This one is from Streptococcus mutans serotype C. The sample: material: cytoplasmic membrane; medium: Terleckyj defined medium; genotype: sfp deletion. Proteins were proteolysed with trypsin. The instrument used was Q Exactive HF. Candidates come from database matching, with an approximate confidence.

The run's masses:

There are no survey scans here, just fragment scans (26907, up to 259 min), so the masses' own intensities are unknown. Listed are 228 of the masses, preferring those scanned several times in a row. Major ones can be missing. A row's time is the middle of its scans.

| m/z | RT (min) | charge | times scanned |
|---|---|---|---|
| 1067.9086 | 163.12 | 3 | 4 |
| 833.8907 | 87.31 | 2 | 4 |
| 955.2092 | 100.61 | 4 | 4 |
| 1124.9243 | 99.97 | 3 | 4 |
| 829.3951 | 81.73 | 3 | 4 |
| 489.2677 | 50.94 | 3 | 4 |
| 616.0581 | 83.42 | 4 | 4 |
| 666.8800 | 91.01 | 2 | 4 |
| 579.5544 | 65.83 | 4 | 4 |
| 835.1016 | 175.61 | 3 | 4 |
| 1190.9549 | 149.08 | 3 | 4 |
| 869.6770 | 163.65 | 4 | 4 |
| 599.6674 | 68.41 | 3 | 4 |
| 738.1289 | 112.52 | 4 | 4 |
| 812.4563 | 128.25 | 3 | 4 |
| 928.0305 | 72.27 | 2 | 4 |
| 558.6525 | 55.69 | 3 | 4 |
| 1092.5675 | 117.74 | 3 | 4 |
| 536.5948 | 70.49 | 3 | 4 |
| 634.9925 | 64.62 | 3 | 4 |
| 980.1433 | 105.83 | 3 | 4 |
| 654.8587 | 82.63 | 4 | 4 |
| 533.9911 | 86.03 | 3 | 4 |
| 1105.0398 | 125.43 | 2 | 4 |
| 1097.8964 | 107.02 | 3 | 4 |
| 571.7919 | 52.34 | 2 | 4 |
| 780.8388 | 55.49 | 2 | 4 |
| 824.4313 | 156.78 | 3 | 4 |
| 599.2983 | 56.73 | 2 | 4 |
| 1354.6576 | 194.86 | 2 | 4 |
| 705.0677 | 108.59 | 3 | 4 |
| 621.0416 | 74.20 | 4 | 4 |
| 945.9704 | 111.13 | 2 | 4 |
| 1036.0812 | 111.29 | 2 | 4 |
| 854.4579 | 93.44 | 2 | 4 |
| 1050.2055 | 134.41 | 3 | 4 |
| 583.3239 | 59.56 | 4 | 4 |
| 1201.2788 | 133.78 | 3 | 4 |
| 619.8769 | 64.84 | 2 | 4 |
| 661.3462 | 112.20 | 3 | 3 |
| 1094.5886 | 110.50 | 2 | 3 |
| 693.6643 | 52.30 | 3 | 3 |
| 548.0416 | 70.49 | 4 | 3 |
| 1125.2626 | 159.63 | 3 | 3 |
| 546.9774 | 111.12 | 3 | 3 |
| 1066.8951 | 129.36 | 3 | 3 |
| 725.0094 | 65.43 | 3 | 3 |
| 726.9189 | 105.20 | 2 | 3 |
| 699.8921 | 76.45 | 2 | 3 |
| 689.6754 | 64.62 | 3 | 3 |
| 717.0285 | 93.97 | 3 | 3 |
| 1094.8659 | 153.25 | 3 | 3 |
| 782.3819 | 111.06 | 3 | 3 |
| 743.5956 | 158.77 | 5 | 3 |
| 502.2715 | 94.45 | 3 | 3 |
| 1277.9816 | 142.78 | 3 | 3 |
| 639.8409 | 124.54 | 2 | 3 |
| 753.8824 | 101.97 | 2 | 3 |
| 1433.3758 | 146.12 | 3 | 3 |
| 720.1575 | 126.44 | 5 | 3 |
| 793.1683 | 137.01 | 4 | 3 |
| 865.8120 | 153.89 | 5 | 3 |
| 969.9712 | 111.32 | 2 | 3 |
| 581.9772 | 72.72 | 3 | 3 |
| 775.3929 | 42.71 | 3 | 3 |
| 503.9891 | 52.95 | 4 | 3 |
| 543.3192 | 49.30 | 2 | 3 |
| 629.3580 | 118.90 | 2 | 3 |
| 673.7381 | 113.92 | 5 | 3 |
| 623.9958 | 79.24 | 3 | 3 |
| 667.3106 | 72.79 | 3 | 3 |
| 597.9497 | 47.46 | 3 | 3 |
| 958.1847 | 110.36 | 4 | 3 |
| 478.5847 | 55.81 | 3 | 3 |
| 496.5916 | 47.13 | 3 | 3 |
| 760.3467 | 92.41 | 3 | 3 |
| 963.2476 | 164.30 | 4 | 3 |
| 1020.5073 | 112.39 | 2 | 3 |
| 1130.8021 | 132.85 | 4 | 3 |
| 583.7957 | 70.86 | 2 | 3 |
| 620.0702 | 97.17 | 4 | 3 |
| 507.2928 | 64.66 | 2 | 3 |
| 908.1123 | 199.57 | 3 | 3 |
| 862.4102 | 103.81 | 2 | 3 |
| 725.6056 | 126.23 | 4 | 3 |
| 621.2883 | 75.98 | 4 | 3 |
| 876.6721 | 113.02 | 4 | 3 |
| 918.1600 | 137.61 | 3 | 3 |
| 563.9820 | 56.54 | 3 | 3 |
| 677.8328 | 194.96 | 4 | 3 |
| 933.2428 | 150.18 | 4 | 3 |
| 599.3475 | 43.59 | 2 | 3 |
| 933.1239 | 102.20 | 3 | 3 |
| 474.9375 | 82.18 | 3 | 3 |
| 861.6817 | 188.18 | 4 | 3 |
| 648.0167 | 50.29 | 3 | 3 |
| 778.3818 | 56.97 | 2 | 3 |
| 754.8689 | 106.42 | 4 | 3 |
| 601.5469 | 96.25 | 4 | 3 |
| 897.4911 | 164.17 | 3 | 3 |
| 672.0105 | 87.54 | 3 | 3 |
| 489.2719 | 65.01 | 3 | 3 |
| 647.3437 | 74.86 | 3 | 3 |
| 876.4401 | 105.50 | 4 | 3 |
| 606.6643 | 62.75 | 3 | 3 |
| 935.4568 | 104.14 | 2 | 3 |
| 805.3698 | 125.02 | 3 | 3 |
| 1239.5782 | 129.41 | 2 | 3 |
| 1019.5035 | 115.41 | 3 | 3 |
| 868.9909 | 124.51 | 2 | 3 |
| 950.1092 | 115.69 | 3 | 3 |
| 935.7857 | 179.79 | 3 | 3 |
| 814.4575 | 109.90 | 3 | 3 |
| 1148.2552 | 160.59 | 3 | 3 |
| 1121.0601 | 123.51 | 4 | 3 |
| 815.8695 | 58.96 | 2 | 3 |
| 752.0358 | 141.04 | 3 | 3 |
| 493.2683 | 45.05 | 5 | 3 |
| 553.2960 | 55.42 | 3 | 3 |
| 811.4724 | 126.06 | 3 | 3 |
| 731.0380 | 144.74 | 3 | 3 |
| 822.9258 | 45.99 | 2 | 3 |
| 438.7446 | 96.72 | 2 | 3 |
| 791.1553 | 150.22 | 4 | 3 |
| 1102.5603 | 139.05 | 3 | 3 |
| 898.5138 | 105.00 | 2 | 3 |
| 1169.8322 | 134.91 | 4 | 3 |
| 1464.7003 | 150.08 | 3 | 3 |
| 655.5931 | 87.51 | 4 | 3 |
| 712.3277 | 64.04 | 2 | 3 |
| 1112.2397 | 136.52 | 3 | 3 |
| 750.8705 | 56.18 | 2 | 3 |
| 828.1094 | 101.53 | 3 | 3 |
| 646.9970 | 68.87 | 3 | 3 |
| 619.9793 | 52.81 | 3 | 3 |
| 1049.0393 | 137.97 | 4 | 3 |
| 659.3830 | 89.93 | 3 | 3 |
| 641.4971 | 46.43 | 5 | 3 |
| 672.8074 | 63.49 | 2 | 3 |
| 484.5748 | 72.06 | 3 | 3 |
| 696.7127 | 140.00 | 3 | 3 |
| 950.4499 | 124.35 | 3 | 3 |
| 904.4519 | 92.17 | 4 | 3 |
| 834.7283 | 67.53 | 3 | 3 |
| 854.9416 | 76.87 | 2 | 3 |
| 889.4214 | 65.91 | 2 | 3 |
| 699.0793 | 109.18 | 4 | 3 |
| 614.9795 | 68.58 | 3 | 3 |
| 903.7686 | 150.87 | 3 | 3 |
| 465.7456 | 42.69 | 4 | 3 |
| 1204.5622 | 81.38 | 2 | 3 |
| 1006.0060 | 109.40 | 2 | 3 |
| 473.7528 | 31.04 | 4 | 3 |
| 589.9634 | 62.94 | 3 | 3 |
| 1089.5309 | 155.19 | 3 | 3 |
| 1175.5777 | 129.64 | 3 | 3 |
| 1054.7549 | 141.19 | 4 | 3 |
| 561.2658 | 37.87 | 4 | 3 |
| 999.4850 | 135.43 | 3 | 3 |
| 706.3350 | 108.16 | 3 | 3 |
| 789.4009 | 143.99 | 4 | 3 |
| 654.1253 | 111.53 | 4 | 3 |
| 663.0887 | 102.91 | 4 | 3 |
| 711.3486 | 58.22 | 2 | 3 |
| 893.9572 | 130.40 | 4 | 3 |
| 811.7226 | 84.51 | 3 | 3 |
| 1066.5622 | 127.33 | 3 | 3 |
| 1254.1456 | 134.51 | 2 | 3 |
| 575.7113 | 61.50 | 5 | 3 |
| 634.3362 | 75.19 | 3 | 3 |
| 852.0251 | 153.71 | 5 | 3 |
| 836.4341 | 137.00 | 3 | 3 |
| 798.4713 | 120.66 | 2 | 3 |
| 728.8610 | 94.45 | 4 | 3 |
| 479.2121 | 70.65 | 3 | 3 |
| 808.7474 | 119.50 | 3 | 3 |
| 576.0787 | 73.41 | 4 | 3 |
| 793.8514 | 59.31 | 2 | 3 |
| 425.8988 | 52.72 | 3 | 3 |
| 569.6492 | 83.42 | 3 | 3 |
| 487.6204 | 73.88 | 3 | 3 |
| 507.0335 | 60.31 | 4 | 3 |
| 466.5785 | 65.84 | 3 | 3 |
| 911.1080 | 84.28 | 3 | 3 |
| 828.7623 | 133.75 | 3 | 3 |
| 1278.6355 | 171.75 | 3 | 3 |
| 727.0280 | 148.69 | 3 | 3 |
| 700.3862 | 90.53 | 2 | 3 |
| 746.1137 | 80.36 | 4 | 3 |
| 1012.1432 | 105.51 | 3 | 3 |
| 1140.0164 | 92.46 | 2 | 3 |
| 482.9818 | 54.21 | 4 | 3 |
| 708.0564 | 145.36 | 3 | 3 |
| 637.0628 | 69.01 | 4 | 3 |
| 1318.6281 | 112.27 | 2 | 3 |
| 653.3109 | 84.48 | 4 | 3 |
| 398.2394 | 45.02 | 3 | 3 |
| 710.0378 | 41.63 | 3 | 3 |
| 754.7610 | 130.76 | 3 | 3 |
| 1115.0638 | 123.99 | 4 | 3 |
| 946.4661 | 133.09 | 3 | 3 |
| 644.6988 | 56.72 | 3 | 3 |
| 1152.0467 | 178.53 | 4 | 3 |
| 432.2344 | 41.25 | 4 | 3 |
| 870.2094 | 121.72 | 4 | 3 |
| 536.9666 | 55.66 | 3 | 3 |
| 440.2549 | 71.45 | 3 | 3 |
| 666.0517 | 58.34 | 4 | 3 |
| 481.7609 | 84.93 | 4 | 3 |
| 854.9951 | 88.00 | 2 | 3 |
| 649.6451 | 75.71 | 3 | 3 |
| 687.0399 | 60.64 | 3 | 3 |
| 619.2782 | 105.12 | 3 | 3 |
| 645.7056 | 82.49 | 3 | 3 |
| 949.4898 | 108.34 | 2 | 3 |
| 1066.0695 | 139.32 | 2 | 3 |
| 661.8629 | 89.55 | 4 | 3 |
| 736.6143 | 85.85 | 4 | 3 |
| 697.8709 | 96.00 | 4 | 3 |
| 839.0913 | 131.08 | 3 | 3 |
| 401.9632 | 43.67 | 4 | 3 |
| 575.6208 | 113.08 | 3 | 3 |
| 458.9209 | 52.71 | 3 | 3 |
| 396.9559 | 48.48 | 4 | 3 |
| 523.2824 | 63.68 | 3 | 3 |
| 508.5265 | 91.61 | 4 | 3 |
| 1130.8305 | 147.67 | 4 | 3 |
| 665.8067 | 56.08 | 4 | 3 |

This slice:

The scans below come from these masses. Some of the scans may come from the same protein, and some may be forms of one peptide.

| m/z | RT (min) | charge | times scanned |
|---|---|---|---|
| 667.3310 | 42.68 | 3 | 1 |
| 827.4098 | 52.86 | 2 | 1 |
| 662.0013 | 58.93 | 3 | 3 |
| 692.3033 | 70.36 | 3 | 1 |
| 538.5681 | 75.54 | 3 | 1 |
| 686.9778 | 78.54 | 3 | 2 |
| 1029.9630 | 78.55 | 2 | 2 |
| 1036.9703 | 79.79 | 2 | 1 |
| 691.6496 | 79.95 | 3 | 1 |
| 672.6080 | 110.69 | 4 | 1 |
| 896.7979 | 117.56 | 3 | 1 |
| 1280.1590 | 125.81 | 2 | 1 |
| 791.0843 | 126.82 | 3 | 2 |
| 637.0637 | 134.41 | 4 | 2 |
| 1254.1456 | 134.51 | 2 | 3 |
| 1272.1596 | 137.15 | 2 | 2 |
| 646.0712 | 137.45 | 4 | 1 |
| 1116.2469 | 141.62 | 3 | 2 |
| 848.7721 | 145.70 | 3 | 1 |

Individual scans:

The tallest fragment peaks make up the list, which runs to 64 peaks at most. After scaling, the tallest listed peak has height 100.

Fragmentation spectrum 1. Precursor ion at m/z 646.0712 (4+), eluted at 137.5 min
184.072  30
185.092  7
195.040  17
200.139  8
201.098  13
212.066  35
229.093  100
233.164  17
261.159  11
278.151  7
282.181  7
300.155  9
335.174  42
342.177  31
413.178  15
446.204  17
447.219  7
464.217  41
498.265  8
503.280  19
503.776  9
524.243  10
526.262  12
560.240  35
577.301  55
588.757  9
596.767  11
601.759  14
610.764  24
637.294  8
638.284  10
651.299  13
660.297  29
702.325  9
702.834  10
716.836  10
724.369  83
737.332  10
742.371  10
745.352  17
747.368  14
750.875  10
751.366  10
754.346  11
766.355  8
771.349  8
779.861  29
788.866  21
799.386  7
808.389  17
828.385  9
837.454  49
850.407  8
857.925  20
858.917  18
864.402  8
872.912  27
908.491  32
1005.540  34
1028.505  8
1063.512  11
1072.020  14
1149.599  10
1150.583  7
Candidates:
- NNIPSNNLVDTVIGSPALFLEGMK plus a calcium ion in place of two protons (+37.947 Da), site not determined (strong)
Protein: Triosephosphate isomerase (tpiA, P72484)
Labelled peaks:
b2	229.093
y6	724.369
y5	577.301
y7	837.454
y3	335.174
y4	464.217
b2-NH3	212.066
y9	1005.540
y8	908.491
b3	342.177
y16^2	857.925
y9^2	503.280
y15^2	808.389
int LF-CO	233.164
y4-H2O	446.204
int PSNN	413.178
y20^2	1072.020
a2	201.098
b5	526.262
b7	754.346
y20-NH3^2	1063.512
int LF	261.159
y11	1149.599
int LEG	300.155
y19^2	1028.505
b8-NH3	850.407
a5	498.265
y2	278.151
y15-H2O^2	799.386
int PAL	282.181
int PS	185.092

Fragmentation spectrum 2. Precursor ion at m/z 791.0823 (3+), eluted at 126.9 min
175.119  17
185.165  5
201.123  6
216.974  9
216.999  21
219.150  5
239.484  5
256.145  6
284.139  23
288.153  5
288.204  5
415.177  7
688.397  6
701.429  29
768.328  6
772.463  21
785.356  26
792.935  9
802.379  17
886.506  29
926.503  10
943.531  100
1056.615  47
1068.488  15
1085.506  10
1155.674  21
Candidates:
- FANQNNLPWMVLGNASNLIVR (strong)
Protein: UDP-N-acetylenolpyruvoylglucosamine reductase (murB, Q8DUF8)
Labelled peaks:
y9	943.531
y10	1056.615
y8	886.506
y6	701.429
b7-NH3	785.356
int PW	284.139
y7	772.463
y11	1155.674
y1	175.119
b7	802.379
b9-NH3	1068.488
b9	1085.506
y9-NH3	926.503
int PWM	415.177
int PW-CO	256.145

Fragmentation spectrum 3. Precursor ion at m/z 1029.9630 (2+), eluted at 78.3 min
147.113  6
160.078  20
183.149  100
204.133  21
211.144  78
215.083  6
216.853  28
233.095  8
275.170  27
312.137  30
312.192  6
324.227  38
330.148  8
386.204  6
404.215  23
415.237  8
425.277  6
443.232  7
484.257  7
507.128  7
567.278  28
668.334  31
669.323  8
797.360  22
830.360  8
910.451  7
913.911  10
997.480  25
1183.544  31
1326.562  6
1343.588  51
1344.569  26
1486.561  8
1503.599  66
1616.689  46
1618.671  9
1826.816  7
Candidates:
- MTPILC(cam)C(cam)GESLETYEAGK (very strong)
Protein: Triosephosphate isomerase (tpiA, P72484)
Labelled peaks:
int PI-CO	183.149
int PI	211.144
y13	1503.599
y12	1343.588
y14	1616.689
int PIL	324.227
y11	1183.544
y6	668.334
b3-H2O	312.137
y5	567.278
y3	275.170
y9	997.480
y4	404.215
y7	797.360
y2	204.133
y16^2	913.911
b3	330.148
b2	233.095
a4	415.237
y13-NH3	1486.561
y8	910.451
b4	443.232
y16	1826.816
int C(cam)C(cam)GE	507.128
int PILC(cam)	484.257
int TPIL	425.277
y12-NH3	1326.562
int TPI	312.192
b2-H2O	215.083
y1	147.113
y4-H2O	386.204

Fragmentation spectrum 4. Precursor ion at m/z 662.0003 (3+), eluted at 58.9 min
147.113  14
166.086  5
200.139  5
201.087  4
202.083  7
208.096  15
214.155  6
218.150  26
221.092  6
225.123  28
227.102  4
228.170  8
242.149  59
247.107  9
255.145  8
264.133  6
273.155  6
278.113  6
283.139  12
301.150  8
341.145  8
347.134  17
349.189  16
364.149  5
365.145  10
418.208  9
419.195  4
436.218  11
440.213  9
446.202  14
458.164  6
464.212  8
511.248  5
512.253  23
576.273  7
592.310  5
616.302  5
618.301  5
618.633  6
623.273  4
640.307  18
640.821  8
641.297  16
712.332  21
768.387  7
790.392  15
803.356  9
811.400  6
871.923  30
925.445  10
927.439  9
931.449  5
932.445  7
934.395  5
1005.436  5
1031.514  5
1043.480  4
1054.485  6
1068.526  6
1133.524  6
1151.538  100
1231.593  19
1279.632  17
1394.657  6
Candidates:
- IQYGGSVKPENVAEYMAK (very strong)
Protein: Triosephosphate isomerase (tpiA, P72484)
Labelled peaks:
y10	1151.538
b2	242.149
y16^2	871.923
b2-NH3	225.123
y2	218.150
y4	512.253
y6	712.332
y11	1279.632
y5	641.297
y3	349.189
y15^2	790.392
y1	147.113
y8	925.445
int YGGS	365.145
y17-NH3^2	927.439
int PENV	440.213
int GGSV	301.150
int PEN	341.145
int VK	228.170
y10^2	576.273
int GGS	202.083
int YGG	278.113
y7	811.400
y9	1054.485
int YG	221.092
a2	214.155
y10-H2O	1133.524
int PENVA	511.248
y2-H2O	200.139
int AEY	364.149
int PE	227.102
int AE	201.087

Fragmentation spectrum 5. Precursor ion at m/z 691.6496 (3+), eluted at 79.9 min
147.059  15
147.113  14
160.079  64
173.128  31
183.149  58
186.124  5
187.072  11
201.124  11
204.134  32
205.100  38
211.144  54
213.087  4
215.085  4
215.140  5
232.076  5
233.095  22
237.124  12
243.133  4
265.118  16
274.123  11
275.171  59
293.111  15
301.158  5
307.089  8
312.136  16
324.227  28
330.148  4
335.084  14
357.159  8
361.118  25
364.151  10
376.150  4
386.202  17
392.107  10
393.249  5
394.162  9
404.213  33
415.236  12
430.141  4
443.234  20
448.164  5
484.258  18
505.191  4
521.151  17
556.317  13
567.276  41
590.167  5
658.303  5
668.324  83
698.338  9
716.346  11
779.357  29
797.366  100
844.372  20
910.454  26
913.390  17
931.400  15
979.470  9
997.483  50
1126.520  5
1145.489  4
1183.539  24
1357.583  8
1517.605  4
Relative to scan 3, the neutral mass is about 14.02 Da heavier. The peaks in common include scan 3's y3, y4, y5, y6, y7, y8, y9 and y11. Shifted by that mass: that scan's y12 to 1357.583.
Candidates:
- MTPILC(cam)C(pam)GESLETYEAGK (strong)
Protein: Triosephosphate isomerase (tpiA, P72484)
Labelled peaks:
y7	797.366
y6	668.324
y3	275.171
int PI-CO	183.149
int PI	211.144
y9	997.483
y5	567.276
a2	205.100
y4	404.213
y2	204.134
int SL-CO	173.128
y7-H2O	779.357
int PIL	324.227
y8	910.454
int C(pam)GE	361.118
y11	1183.539
b2	233.095
b4	443.234
int PILC(cam)	484.258
y4-H2O	386.202
int C(cam)C(pam)GE	521.151
int TY	265.118
b3-H2O	312.136
int YE	293.111
int C(cam)C(pam)	335.084
y1	147.113
b5	556.317
int TY-CO	237.124
a4	415.236
b6	716.346
int SL	201.124
int GE	187.072
int LC(cam)	274.123
int C(cam)C(pam)G	392.107
int YEA	364.151
y9-H2O	979.470
b6-H2O	698.338
int ETY	394.162
y12	1357.583
int C(cam)C(pam)-CO	307.089
y2-H2O	186.124
int LE-CO	215.140
y10	1126.520
int C(pam)G	232.076
int PILC(cam)C(pam)	658.303
int LC(cam)C(pam)G	505.191
b3	330.148
b10-H2O	1145.489
b2-H2O	215.085
int LE	243.133
int ETY-H2O	376.150

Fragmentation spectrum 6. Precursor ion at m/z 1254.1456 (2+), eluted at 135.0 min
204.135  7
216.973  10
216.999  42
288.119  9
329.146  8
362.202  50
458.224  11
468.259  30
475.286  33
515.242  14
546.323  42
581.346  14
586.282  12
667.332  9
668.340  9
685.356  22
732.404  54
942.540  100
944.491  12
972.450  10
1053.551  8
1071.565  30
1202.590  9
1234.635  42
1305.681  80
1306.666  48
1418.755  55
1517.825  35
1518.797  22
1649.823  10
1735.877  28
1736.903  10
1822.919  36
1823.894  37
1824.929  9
Candidates:
- GLSAEQVSSMVIAYEPIWAIGTGK (very strong)
Protein: Triosephosphate isomerase (tpiA, P72484)
Labelled peaks:
y9	942.540
y12	1305.681
y13	1418.755
y7	732.404
y4	362.202
y6	546.323
y11	1234.635
y17	1822.919
y14	1517.825
y5	475.286
int PIWA	468.259
y10	1071.565
y16	1735.877
b7	685.356
int PIWAI	581.346
b6	586.282
b5	458.224
b10-H2O	972.450
b12	1202.590
int SAE	288.119
b7-H2O	667.332
int AEQ	329.146
y2	204.135

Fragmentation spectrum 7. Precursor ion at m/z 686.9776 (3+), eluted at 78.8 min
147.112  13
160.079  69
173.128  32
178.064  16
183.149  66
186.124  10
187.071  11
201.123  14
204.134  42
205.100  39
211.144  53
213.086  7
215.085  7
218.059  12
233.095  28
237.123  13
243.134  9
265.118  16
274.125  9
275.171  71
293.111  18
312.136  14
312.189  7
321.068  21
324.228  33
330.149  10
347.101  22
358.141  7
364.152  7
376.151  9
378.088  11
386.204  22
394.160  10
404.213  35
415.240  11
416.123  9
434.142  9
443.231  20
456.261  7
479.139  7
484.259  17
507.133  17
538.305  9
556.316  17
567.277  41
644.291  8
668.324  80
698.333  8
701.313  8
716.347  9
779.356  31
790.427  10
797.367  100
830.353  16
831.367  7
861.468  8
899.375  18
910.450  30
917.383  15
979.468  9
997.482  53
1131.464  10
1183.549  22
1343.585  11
The same neutral mass as scan 3, at another charge and at about the same time. Shared peaks include that scan's y4, y5, y6, y7, y8, y9, y11 and y12.
Candidates:
- MTPILC(cam)C(cam)GESLETYEAGK (very strong)
Protein: Triosephosphate isomerase (tpiA, P72484)
Labelled peaks:
y7	797.367
y6	668.324
y3	275.171
int PI-CO	183.149
y9	997.482
int PI	211.144
y2	204.134
y5	567.277
a2	205.100
y4	404.213
int PIL	324.228
int SL-CO	173.128
y7-H2O	779.356
y8	910.450
b2	233.095
y4-H2O	386.204
int C(cam)GE	347.101
y11	1183.549
int C(cam)C(cam)	321.068
b4	443.231
int YE	293.111
b5	556.316
int PILC(cam)	484.259
int C(cam)C(cam)GE	507.133
int TY	265.118
int SL	201.123
b3-H2O	312.136
int TY-CO	237.123
y1	147.112
int C(cam)G	218.059
a4	415.240
y12	1343.585
int GE	187.071
int C(cam)C(cam)G	378.088
b10-H2O	1131.464
b3	330.149
int ETY	394.160
y2-H2O	186.124
int ETY-H2O	376.151
b5-H2O	538.305
y9-H2O	979.468
b6	716.347
int LE	243.134
int PILC(cam)C(cam)	644.291
int PILC(cam)C(cam)G	701.313
b6-H2O	698.333
int YEA	364.152
int TPI	312.189
b2-H2O	215.085

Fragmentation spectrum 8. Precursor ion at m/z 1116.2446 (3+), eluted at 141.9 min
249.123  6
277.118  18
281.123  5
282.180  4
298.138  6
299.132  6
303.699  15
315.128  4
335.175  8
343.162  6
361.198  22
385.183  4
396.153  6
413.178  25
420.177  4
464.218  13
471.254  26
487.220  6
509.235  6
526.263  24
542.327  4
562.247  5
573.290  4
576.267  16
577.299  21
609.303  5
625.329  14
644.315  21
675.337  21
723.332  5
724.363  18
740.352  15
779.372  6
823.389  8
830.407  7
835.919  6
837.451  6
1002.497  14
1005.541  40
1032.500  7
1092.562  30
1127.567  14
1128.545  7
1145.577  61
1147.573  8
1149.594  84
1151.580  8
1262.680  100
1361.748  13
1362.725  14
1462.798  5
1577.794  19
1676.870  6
Compared with scan 1, this peptide measures about 765.46 Da heavier. Shared peaks include that scan's y3, y4, y5, y6, y7, y9 and y11.
Candidates:
- EFIDAVKN(deam)NIPSNNLVDTVIGSPALFLEGMK (moderate)
- EFIDAVKNN(deam)IPSNNLVDTVIGSPALFLEGMK (very weak)
The site of the modification is ambiguous.
Protein: Triosephosphate isomerase (tpiA, P72484)
Labelled peaks for the leading candidate:
y12	1262.680
y11	1149.594
b10	1145.577
y9	1005.541
y10	1092.562
int KN(deam)NI	471.254
int PSNN	413.178
int PSNNL	526.263
b6	675.337
y5	577.299
y15	1577.794
b2	277.118
y6	724.363
b5	576.267
b10-H2O	1127.567
int PSNNLV	625.329
y4	464.218
y13	1361.748
y3	335.175
b9	1032.500
b10-NH3	1128.545
b14^2	779.372
b4-H2O	487.220
int PSN	299.132
y7	837.451
int N(deam)NI	343.162
a2	249.123
b15^2	835.919
y16	1676.870
y14	1462.798
int PSN-H2O	281.123
b10^2	573.290
int PAL	282.180

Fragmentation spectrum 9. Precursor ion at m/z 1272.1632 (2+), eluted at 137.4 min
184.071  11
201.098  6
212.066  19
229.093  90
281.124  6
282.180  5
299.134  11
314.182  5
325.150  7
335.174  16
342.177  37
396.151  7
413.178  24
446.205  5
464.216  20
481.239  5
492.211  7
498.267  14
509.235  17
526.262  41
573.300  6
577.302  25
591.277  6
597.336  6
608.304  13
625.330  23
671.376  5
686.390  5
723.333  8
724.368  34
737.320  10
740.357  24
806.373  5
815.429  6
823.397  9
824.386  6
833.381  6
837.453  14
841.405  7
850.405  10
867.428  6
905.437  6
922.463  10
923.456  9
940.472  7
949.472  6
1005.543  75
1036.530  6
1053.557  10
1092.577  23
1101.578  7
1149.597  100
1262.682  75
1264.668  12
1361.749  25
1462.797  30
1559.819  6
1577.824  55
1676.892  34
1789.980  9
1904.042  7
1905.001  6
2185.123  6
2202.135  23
Against scan 1, the neutral mass is about 37.94 Da lighter. Recurring here: that scan's b5, y3, y4, y5, y6, y7, y9 and y11.
Candidates:
- NNIPSNNLVDTVIGSPALFLEGMK (very strong)
Protein: Triosephosphate isomerase (tpiA, P72484)
Labelled peaks:
y11	1149.597
b2	229.093
y12	1262.682
y9	1005.543
y15	1577.824
b5	526.262
b3	342.177
y6	724.368
y16	1676.892
y14	1462.797
y13	1361.749
y5	577.302
int PSNN	413.178
y10	1092.577
y21	2202.135
int PSNNLV	625.330
y4	464.216
b2-NH3	212.066
b5-NH3	509.235
y3	335.174
a5	498.267
y7	837.453
int PSN	299.134
b8-NH3	850.405
b7-NH3	737.320
y17	1789.980
y21^2	1101.578
b3-NH3	325.150
a2	201.098
y15-H2O	1559.819
y21-NH3	2185.123
b8	867.428
int PSN-H2O	281.124
b9-NH3	949.472
y4-H2O	446.205
int PALFLE	671.376
int PAL	282.180
a3	314.182

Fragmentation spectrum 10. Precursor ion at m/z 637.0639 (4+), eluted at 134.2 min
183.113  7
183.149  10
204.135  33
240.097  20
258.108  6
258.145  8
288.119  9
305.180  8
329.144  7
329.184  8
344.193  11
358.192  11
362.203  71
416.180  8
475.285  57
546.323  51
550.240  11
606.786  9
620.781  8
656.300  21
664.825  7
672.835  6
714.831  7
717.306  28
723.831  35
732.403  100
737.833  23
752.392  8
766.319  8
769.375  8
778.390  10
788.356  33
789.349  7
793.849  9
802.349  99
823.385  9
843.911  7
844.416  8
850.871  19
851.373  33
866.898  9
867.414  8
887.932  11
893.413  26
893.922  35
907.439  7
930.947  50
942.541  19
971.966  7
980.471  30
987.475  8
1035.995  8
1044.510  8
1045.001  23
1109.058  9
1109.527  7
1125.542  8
Relative to scan 6, this peptide measures about 37.95 Da heavier. Shared peaks include that scan's y2, y4, y5, y6, y7 and y9. Moved by the same mass: scan 6's y10 to 1109.527.
Candidates:
- GLSAEQVSSMVIAYEPIWAIGTGK plus a calcium ion in place of two protons (+37.947 Da), site not determined (strong)
Protein: Triosephosphate isomerase (tpiA, P72484)
Labelled peaks:
y7	732.403
y4	362.203
y5	475.285
y6	546.323
y17^2	930.947
y2	204.135
y18^2	980.471
int EQ-H2O	240.097
y9	942.541
y4-H2O	344.193
y7-NH3^2	358.192
y14^2	778.390
int SAE	288.119
y3	305.180
int SAEQ	416.180
y19^2	1044.510
y15^2+i	844.416
y19-NH3^2	1035.995
b4	329.184
b3	258.145
int AEQ	329.144
y18-NH3^2	971.966
y10	1109.527
y15^2	843.911
int EQ	258.108

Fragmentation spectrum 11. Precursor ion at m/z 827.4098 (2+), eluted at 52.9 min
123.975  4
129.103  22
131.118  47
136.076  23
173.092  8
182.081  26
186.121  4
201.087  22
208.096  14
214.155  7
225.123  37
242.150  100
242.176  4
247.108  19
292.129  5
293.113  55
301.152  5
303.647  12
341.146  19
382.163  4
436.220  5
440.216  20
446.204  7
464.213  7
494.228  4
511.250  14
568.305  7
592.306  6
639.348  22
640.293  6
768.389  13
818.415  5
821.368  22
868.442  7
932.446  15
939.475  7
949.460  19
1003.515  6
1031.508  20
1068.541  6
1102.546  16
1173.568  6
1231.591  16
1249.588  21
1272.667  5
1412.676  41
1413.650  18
Against scan 4, this peptide measures about 330.17 Da lighter. The peaks in common include that scan's b2. Shifted by that mass: scan 4's y4 to 182.081 (y1 here), y6 to 382.163 (y3 here), y10 to 821.368 (y7 here), y11 to 949.460 (y8 here).
Candidates:
- IQYGGSVKPENVAEY (very strong)
Protein: Triosephosphate isomerase (tpiA, P72484)
Labelled peaks:
b2	242.150
y2-H2O	293.113
y13	1412.676
b2-NH3	225.123
y1	182.081
imm. Y	136.076
y7	821.368
int AE	201.087
y12	1249.588
y9-NH3	1031.508
int PENV	440.216
int PEN	341.146
y8	949.460
y12-H2O	1231.591
y8-NH3	932.446
int PENVA	511.250
int AE-CO	173.092
a2	214.155
int PENVAE	640.293
b11	1173.568
b12	1272.667
int GGSV	301.152
int QY	292.129
precursor-H2O^2	818.415
y3	382.163

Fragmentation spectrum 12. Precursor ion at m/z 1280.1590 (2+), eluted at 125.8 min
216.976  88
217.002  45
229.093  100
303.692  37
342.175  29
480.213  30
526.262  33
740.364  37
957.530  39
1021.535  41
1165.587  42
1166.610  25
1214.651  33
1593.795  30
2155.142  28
Relative to scan 9, this peptide measures about 15.99 Da heavier. The peaks in common include that scan's b2, b3 and b5. Moved by the same mass: scan 9's y4 to 480.213, y6 to 740.364, y9 to 1021.535, y11 to 1165.587, y15 to 1593.795.
Candidates:
- NNIPSNNLVDTVIGSPALFLEGM(ox)K (strong)
Protein: Triosephosphate isomerase (tpiA, P72484)
Labelled peaks:
b2	229.093
y11	1165.587
y9	1021.535
y6	740.364
b5	526.262
y15	1593.795
y4	480.213
b3	342.175

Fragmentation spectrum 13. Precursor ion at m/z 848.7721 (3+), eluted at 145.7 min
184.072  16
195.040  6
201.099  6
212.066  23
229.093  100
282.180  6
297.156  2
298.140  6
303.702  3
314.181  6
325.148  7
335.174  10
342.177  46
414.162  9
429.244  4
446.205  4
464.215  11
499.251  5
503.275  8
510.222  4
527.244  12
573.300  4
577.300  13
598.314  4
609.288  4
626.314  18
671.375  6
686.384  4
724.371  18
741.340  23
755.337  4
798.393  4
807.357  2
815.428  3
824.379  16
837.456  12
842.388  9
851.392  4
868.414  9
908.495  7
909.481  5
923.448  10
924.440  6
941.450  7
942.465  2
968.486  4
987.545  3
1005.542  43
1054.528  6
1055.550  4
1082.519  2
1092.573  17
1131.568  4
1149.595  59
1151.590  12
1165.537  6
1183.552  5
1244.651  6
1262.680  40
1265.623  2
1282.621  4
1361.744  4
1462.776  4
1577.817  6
Candidates:
- NNIPSN(deam)NLVDTVIGSPALFLEGMK (weak)
- NNIPSNN(deam)LVDTVIGSPALFLEGMK (very weak)
The site of the modification is ambiguous.
Protein: Triosephosphate isomerase (tpiA, P72484), if the peptide is right
Labelled peaks for the leading candidate:
b2	229.093
y11	1149.595
b3	342.177
y9	1005.542
y12	1262.680
b2-NH3	212.066
y6	724.371
int PSN(deam)NLV	626.314
y10	1092.573
y5	577.300
y7	837.456
int PSN(deam)NL	527.244
y4	464.215
y3	335.174
int PSN(deam)N	414.162
b8	868.414
y9^2	503.275
b3-NH3	325.148
y8	908.495
a2	201.099
int PAL	282.180
a3	314.181
y15	1577.817
int PALFLE	671.375
b11-H2O	1165.537
y12-H2O	1244.651
b11	1183.552
y11-H2O	1131.568
b12	1282.621
b8-NH3	851.392
y13	1361.744
y4-H2O	446.205
y14	1462.776
b7	755.337
y9-H2O	987.545
b10	1082.519

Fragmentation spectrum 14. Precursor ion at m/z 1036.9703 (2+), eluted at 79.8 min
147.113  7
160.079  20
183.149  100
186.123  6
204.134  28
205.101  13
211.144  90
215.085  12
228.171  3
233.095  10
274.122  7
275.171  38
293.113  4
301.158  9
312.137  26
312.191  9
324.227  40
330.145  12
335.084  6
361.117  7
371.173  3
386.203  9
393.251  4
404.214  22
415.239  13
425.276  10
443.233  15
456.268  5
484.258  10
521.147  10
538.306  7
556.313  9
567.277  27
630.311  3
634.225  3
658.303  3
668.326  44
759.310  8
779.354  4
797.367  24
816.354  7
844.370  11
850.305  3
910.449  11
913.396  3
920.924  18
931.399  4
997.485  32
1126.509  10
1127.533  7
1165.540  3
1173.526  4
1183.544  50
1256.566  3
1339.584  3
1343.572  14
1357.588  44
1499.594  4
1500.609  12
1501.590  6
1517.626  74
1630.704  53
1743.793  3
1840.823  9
The same neutral mass as scan 5, in a different charge state and at about the same time. Shared peaks include scan 5's y5, y6, y7, y8, y9, y10, y11 and y12.
Candidates:
- MTPILC(cam)C(pam)GESLETYEAGK (strong)
Protein: Triosephosphate isomerase (tpiA, P72484)
Labelled peaks:
int PI-CO	183.149
int PI	211.144
y13	1517.626
y14	1630.704
y11	1183.544
y12	1357.588
y6	668.326
int PIL	324.227
y3	275.171
y9	997.485
y2	204.134
y5	567.277
b3-H2O	312.137
y7	797.367
y4	404.214
y16^2	920.924
b4	443.233
a2	205.101
a4	415.239
y13-NH3	1500.609
b3	330.145
b2-H2O	215.085
y8	910.449
b2	233.095
int C(cam)C(pam)GE	521.147
int PILC(cam)	484.258
y10	1126.509
int TPIL	425.276
y16	1840.823
int TPI	312.191
b5	556.313
y4-H2O	386.203
y13^2	759.310
int C(pam)GE	361.117
b5-H2O	538.306
int LC(cam)	274.122
y1	147.113
int C(cam)C(pam)	335.084
y2-H2O	186.123
y7-H2O	779.354
y13-H2O	1499.594
int YE	293.113
y12-H2O	1339.584
y15	1743.793
int PILC(cam)C(pam)	658.303
y11-H2O	1165.540

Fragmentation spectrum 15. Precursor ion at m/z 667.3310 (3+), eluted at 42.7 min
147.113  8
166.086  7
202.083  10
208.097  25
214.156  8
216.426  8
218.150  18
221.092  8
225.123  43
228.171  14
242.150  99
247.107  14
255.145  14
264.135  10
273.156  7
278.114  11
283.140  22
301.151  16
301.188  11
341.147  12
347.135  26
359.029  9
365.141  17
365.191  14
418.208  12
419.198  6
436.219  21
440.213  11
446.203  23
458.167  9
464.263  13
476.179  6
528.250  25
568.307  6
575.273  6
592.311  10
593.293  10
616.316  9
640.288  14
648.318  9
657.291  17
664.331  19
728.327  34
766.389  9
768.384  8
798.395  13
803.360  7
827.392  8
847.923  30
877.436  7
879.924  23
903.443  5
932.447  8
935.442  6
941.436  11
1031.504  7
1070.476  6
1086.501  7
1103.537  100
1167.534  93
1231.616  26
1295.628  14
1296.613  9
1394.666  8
Relative to scan 4, this peptide measures about 15.99 Da heavier. Shared peaks include that scan's b2, y1 and y2. Moved by the same mass: scan 4's y3 to 365.191, y4 to 528.250, y5 to 657.291, y6 to 728.327, y7 to 827.392.
Candidates:
- IQYGGSVKPENVAEYM(ox)AK (very strong)
Protein: Triosephosphate isomerase (tpiA, P72484)
Labelled peaks:
y10-CH4SO	1103.537
b2	242.150
y10	1167.534
b2-NH3	225.123
y6	728.327
y16-CH4SO^2	847.923
y4	528.250
y16^2	879.924
y6-CH4SO	664.331
y2	218.150
y5	657.291
int GGSV	301.151
y3	365.191
int VK	228.171
y11	1295.628
y15^2	798.395
int PEN	341.147
int YGG	278.114
y3-CH4SO	301.188
int PENV	440.213
y8	941.436
int GGS	202.083
y5-CH4SO	593.293
y11^2	648.318
y15-CH4SO^2	766.389
y11-CH4SO^2	616.316
y1	147.113
int YG	221.092
y7	827.392
a2	214.156
y8-CH4SO	877.436
y9	1070.476
y10-H2O^2	575.273
y17-NH3^2	935.442

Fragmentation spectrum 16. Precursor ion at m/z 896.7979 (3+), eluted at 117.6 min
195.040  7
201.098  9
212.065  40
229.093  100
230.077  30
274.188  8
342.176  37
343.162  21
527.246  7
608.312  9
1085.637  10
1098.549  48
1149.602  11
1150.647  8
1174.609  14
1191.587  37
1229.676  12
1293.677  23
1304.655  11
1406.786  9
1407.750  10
Candidates:
- NNIPSNN(deam)LVDTVIGSPALFLEGM(ox)KK (very weak)
- NNIPSN(deam)NLVDTVIGSPALFLEGM(ox)KK (very weak)
- NN(deam)IPSNNLVDTVIGSPALFLEGM(ox)KK (very weak)
The site of the modification is ambiguous.
Protein: Triosephosphate isomerase (tpiA, P72484), if the peptide is right
Labelled peaks for the leading candidate:
b2	229.093
b2-NH3	212.065
b3	342.176
int NN(deam)	230.077
y12	1293.677
int NN(deam)L	343.162
y10-CH4SO	1085.637
a2	201.098
y13	1406.786
y5	608.312
int PSNN(deam)L	527.246

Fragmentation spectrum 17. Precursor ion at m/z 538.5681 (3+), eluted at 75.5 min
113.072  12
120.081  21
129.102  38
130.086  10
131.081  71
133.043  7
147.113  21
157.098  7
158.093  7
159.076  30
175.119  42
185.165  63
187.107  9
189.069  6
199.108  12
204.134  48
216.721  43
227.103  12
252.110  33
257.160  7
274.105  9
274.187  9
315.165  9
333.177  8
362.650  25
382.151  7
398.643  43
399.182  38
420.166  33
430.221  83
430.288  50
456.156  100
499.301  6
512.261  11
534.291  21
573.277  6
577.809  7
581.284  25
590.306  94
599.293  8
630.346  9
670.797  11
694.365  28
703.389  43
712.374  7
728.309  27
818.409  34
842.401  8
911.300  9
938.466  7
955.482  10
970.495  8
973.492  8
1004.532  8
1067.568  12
Candidates:
- SADANIADDIC(cam)GVVR, carrying a calcium ion in place of two protons (+37.947 Da) at an undetermined site (strong)
Protein: Triosephosphate isomerase (tpiA, P72484)
Labelled peaks:
y5	590.306
a2	131.081
y6	703.389
y1	175.119
y7	818.409
b2	159.076
y13^2	728.309
y12^2	670.797
b9	911.300
y2	274.187
b3	274.105
y2-NH3	257.160
imm. C(cam)	133.043
y1-NH3	158.093
y5-NH3	573.277

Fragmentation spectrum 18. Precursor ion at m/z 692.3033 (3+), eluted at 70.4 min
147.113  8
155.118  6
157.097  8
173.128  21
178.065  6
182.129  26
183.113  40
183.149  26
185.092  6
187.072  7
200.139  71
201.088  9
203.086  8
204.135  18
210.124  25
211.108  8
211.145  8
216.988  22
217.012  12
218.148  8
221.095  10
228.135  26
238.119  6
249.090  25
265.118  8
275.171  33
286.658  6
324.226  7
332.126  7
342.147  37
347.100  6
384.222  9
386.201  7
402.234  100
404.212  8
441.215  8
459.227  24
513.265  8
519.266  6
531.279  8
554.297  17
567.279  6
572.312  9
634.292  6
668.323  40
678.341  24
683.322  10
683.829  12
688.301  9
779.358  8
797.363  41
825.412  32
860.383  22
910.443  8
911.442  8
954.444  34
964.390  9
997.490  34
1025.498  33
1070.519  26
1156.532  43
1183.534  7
Relative to scan 3, the neutral mass is about 15.98 Da heavier. Recurring here: scan 3's y3, y4, y5, y6, y7, y8, y9 and y11.
Candidates:
- M(ox)TPILC(cam)C(cam)GESLETYEAGK (strong)
Protein: Triosephosphate isomerase (tpiA, P72484)
Labelled peaks:
y7	797.363
y6	668.323
y9	997.490
y3	275.171
b2	249.090
b4	459.227
y2	204.135
b5-H2O	554.297
a2	221.095
b5	572.312
y1	147.113
y8+i	911.442
y8	910.443
y7-H2O	779.358
b4-H2O	441.215
y4	404.212
int PIL	324.226
y11	1183.534
y4-H2O	386.201
int C(cam)GE	347.100
y5	567.279
b2-CH4SO	185.092

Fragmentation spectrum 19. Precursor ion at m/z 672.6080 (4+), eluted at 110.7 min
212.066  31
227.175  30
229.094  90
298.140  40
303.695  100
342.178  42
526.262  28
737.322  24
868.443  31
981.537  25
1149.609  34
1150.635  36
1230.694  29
Against scan 12, the neutral mass is about 128.10 Da heavier. Shared peaks include that scan's b2, b3 and b5.
Candidates:
- NNIPSNNLVDTVIGSPALFLEGM(ox)KK (weak)
Protein: Triosephosphate isomerase (tpiA, P72484), if the peptide is right
Labelled peaks:
b2	229.094
b3	342.178
b2-NH3	212.066
b5	526.262
y8	981.537
b7-NH3	737.322

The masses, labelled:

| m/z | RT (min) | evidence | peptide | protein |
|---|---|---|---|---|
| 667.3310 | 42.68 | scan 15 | IQYGGSVKPENVAEYM(ox)AK | tpiA |
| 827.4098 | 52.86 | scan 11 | IQYGGSVKPENVAEY | tpiA |
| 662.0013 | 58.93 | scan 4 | IQYGGSVKPENVAEYMAK | tpiA |
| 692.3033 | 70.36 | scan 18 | M(ox)TPILC(cam)C(cam)GESLETYEAGK | tpiA |
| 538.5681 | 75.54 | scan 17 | SADANIADDIC(cam)GVVR plus a calcium ion in place of two protons (+37.947 Da), site not determined | tpiA |
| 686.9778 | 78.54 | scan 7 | MTPILC(cam)C(cam)GESLETYEAGK | tpiA |
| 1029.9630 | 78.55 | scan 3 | MTPILC(cam)C(cam)GESLETYEAGK | tpiA |
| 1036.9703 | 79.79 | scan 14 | MTPILC(cam)C(pam)GESLETYEAGK | tpiA |
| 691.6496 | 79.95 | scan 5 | MTPILC(cam)C(pam)GESLETYEAGK | tpiA |
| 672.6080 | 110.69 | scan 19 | NNIPSNNLVDTVIGSPALFLEGM(ox)KK (uncertain) | tpiA, if the peptide is right |
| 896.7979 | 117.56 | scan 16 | NNIPSNN(deam)LVDTVIGSPALFLEGM(ox)KK (only a guess) | tpiA, if the peptide is right |
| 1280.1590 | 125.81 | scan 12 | NNIPSNNLVDTVIGSPALFLEGM(ox)K | tpiA |
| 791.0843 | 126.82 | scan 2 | FANQNNLPWMVLGNASNLIVR | murB |
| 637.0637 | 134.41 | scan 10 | GLSAEQVSSMVIAYEPIWAIGTGK, carrying a calcium ion in place of two protons (+37.947 Da) at an undetermined site | tpiA |
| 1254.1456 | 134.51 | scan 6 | GLSAEQVSSMVIAYEPIWAIGTGK | tpiA |
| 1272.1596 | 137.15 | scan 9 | NNIPSNNLVDTVIGSPALFLEGMK | tpiA |
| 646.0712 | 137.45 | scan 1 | NNIPSNNLVDTVIGSPALFLEGMK + a calcium ion in place of two protons (+37.947 Da) (site open) | tpiA |
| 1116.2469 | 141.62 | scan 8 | EFIDAVKN(deam)NIPSNNLVDTVIGSPALFLEGMK (site uncertain) | tpiA |
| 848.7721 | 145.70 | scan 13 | NNIPSN(deam)NLVDTVIGSPALFLEGMK (only a guess) | tpiA, if the peptide is right |

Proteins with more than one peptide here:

- Scans 1, 3, 4, 5, 6, 7, 8, 9, 10, 11, 12, 14, 15, 17 and 18: 7 peptides of Triosephosphate isomerase (tpiA, P72484). These scans cover residues 22-52, 122-139, 154-192 and 209-226 of its 252 residues. Scans 13, 16 and 19 may belong here too.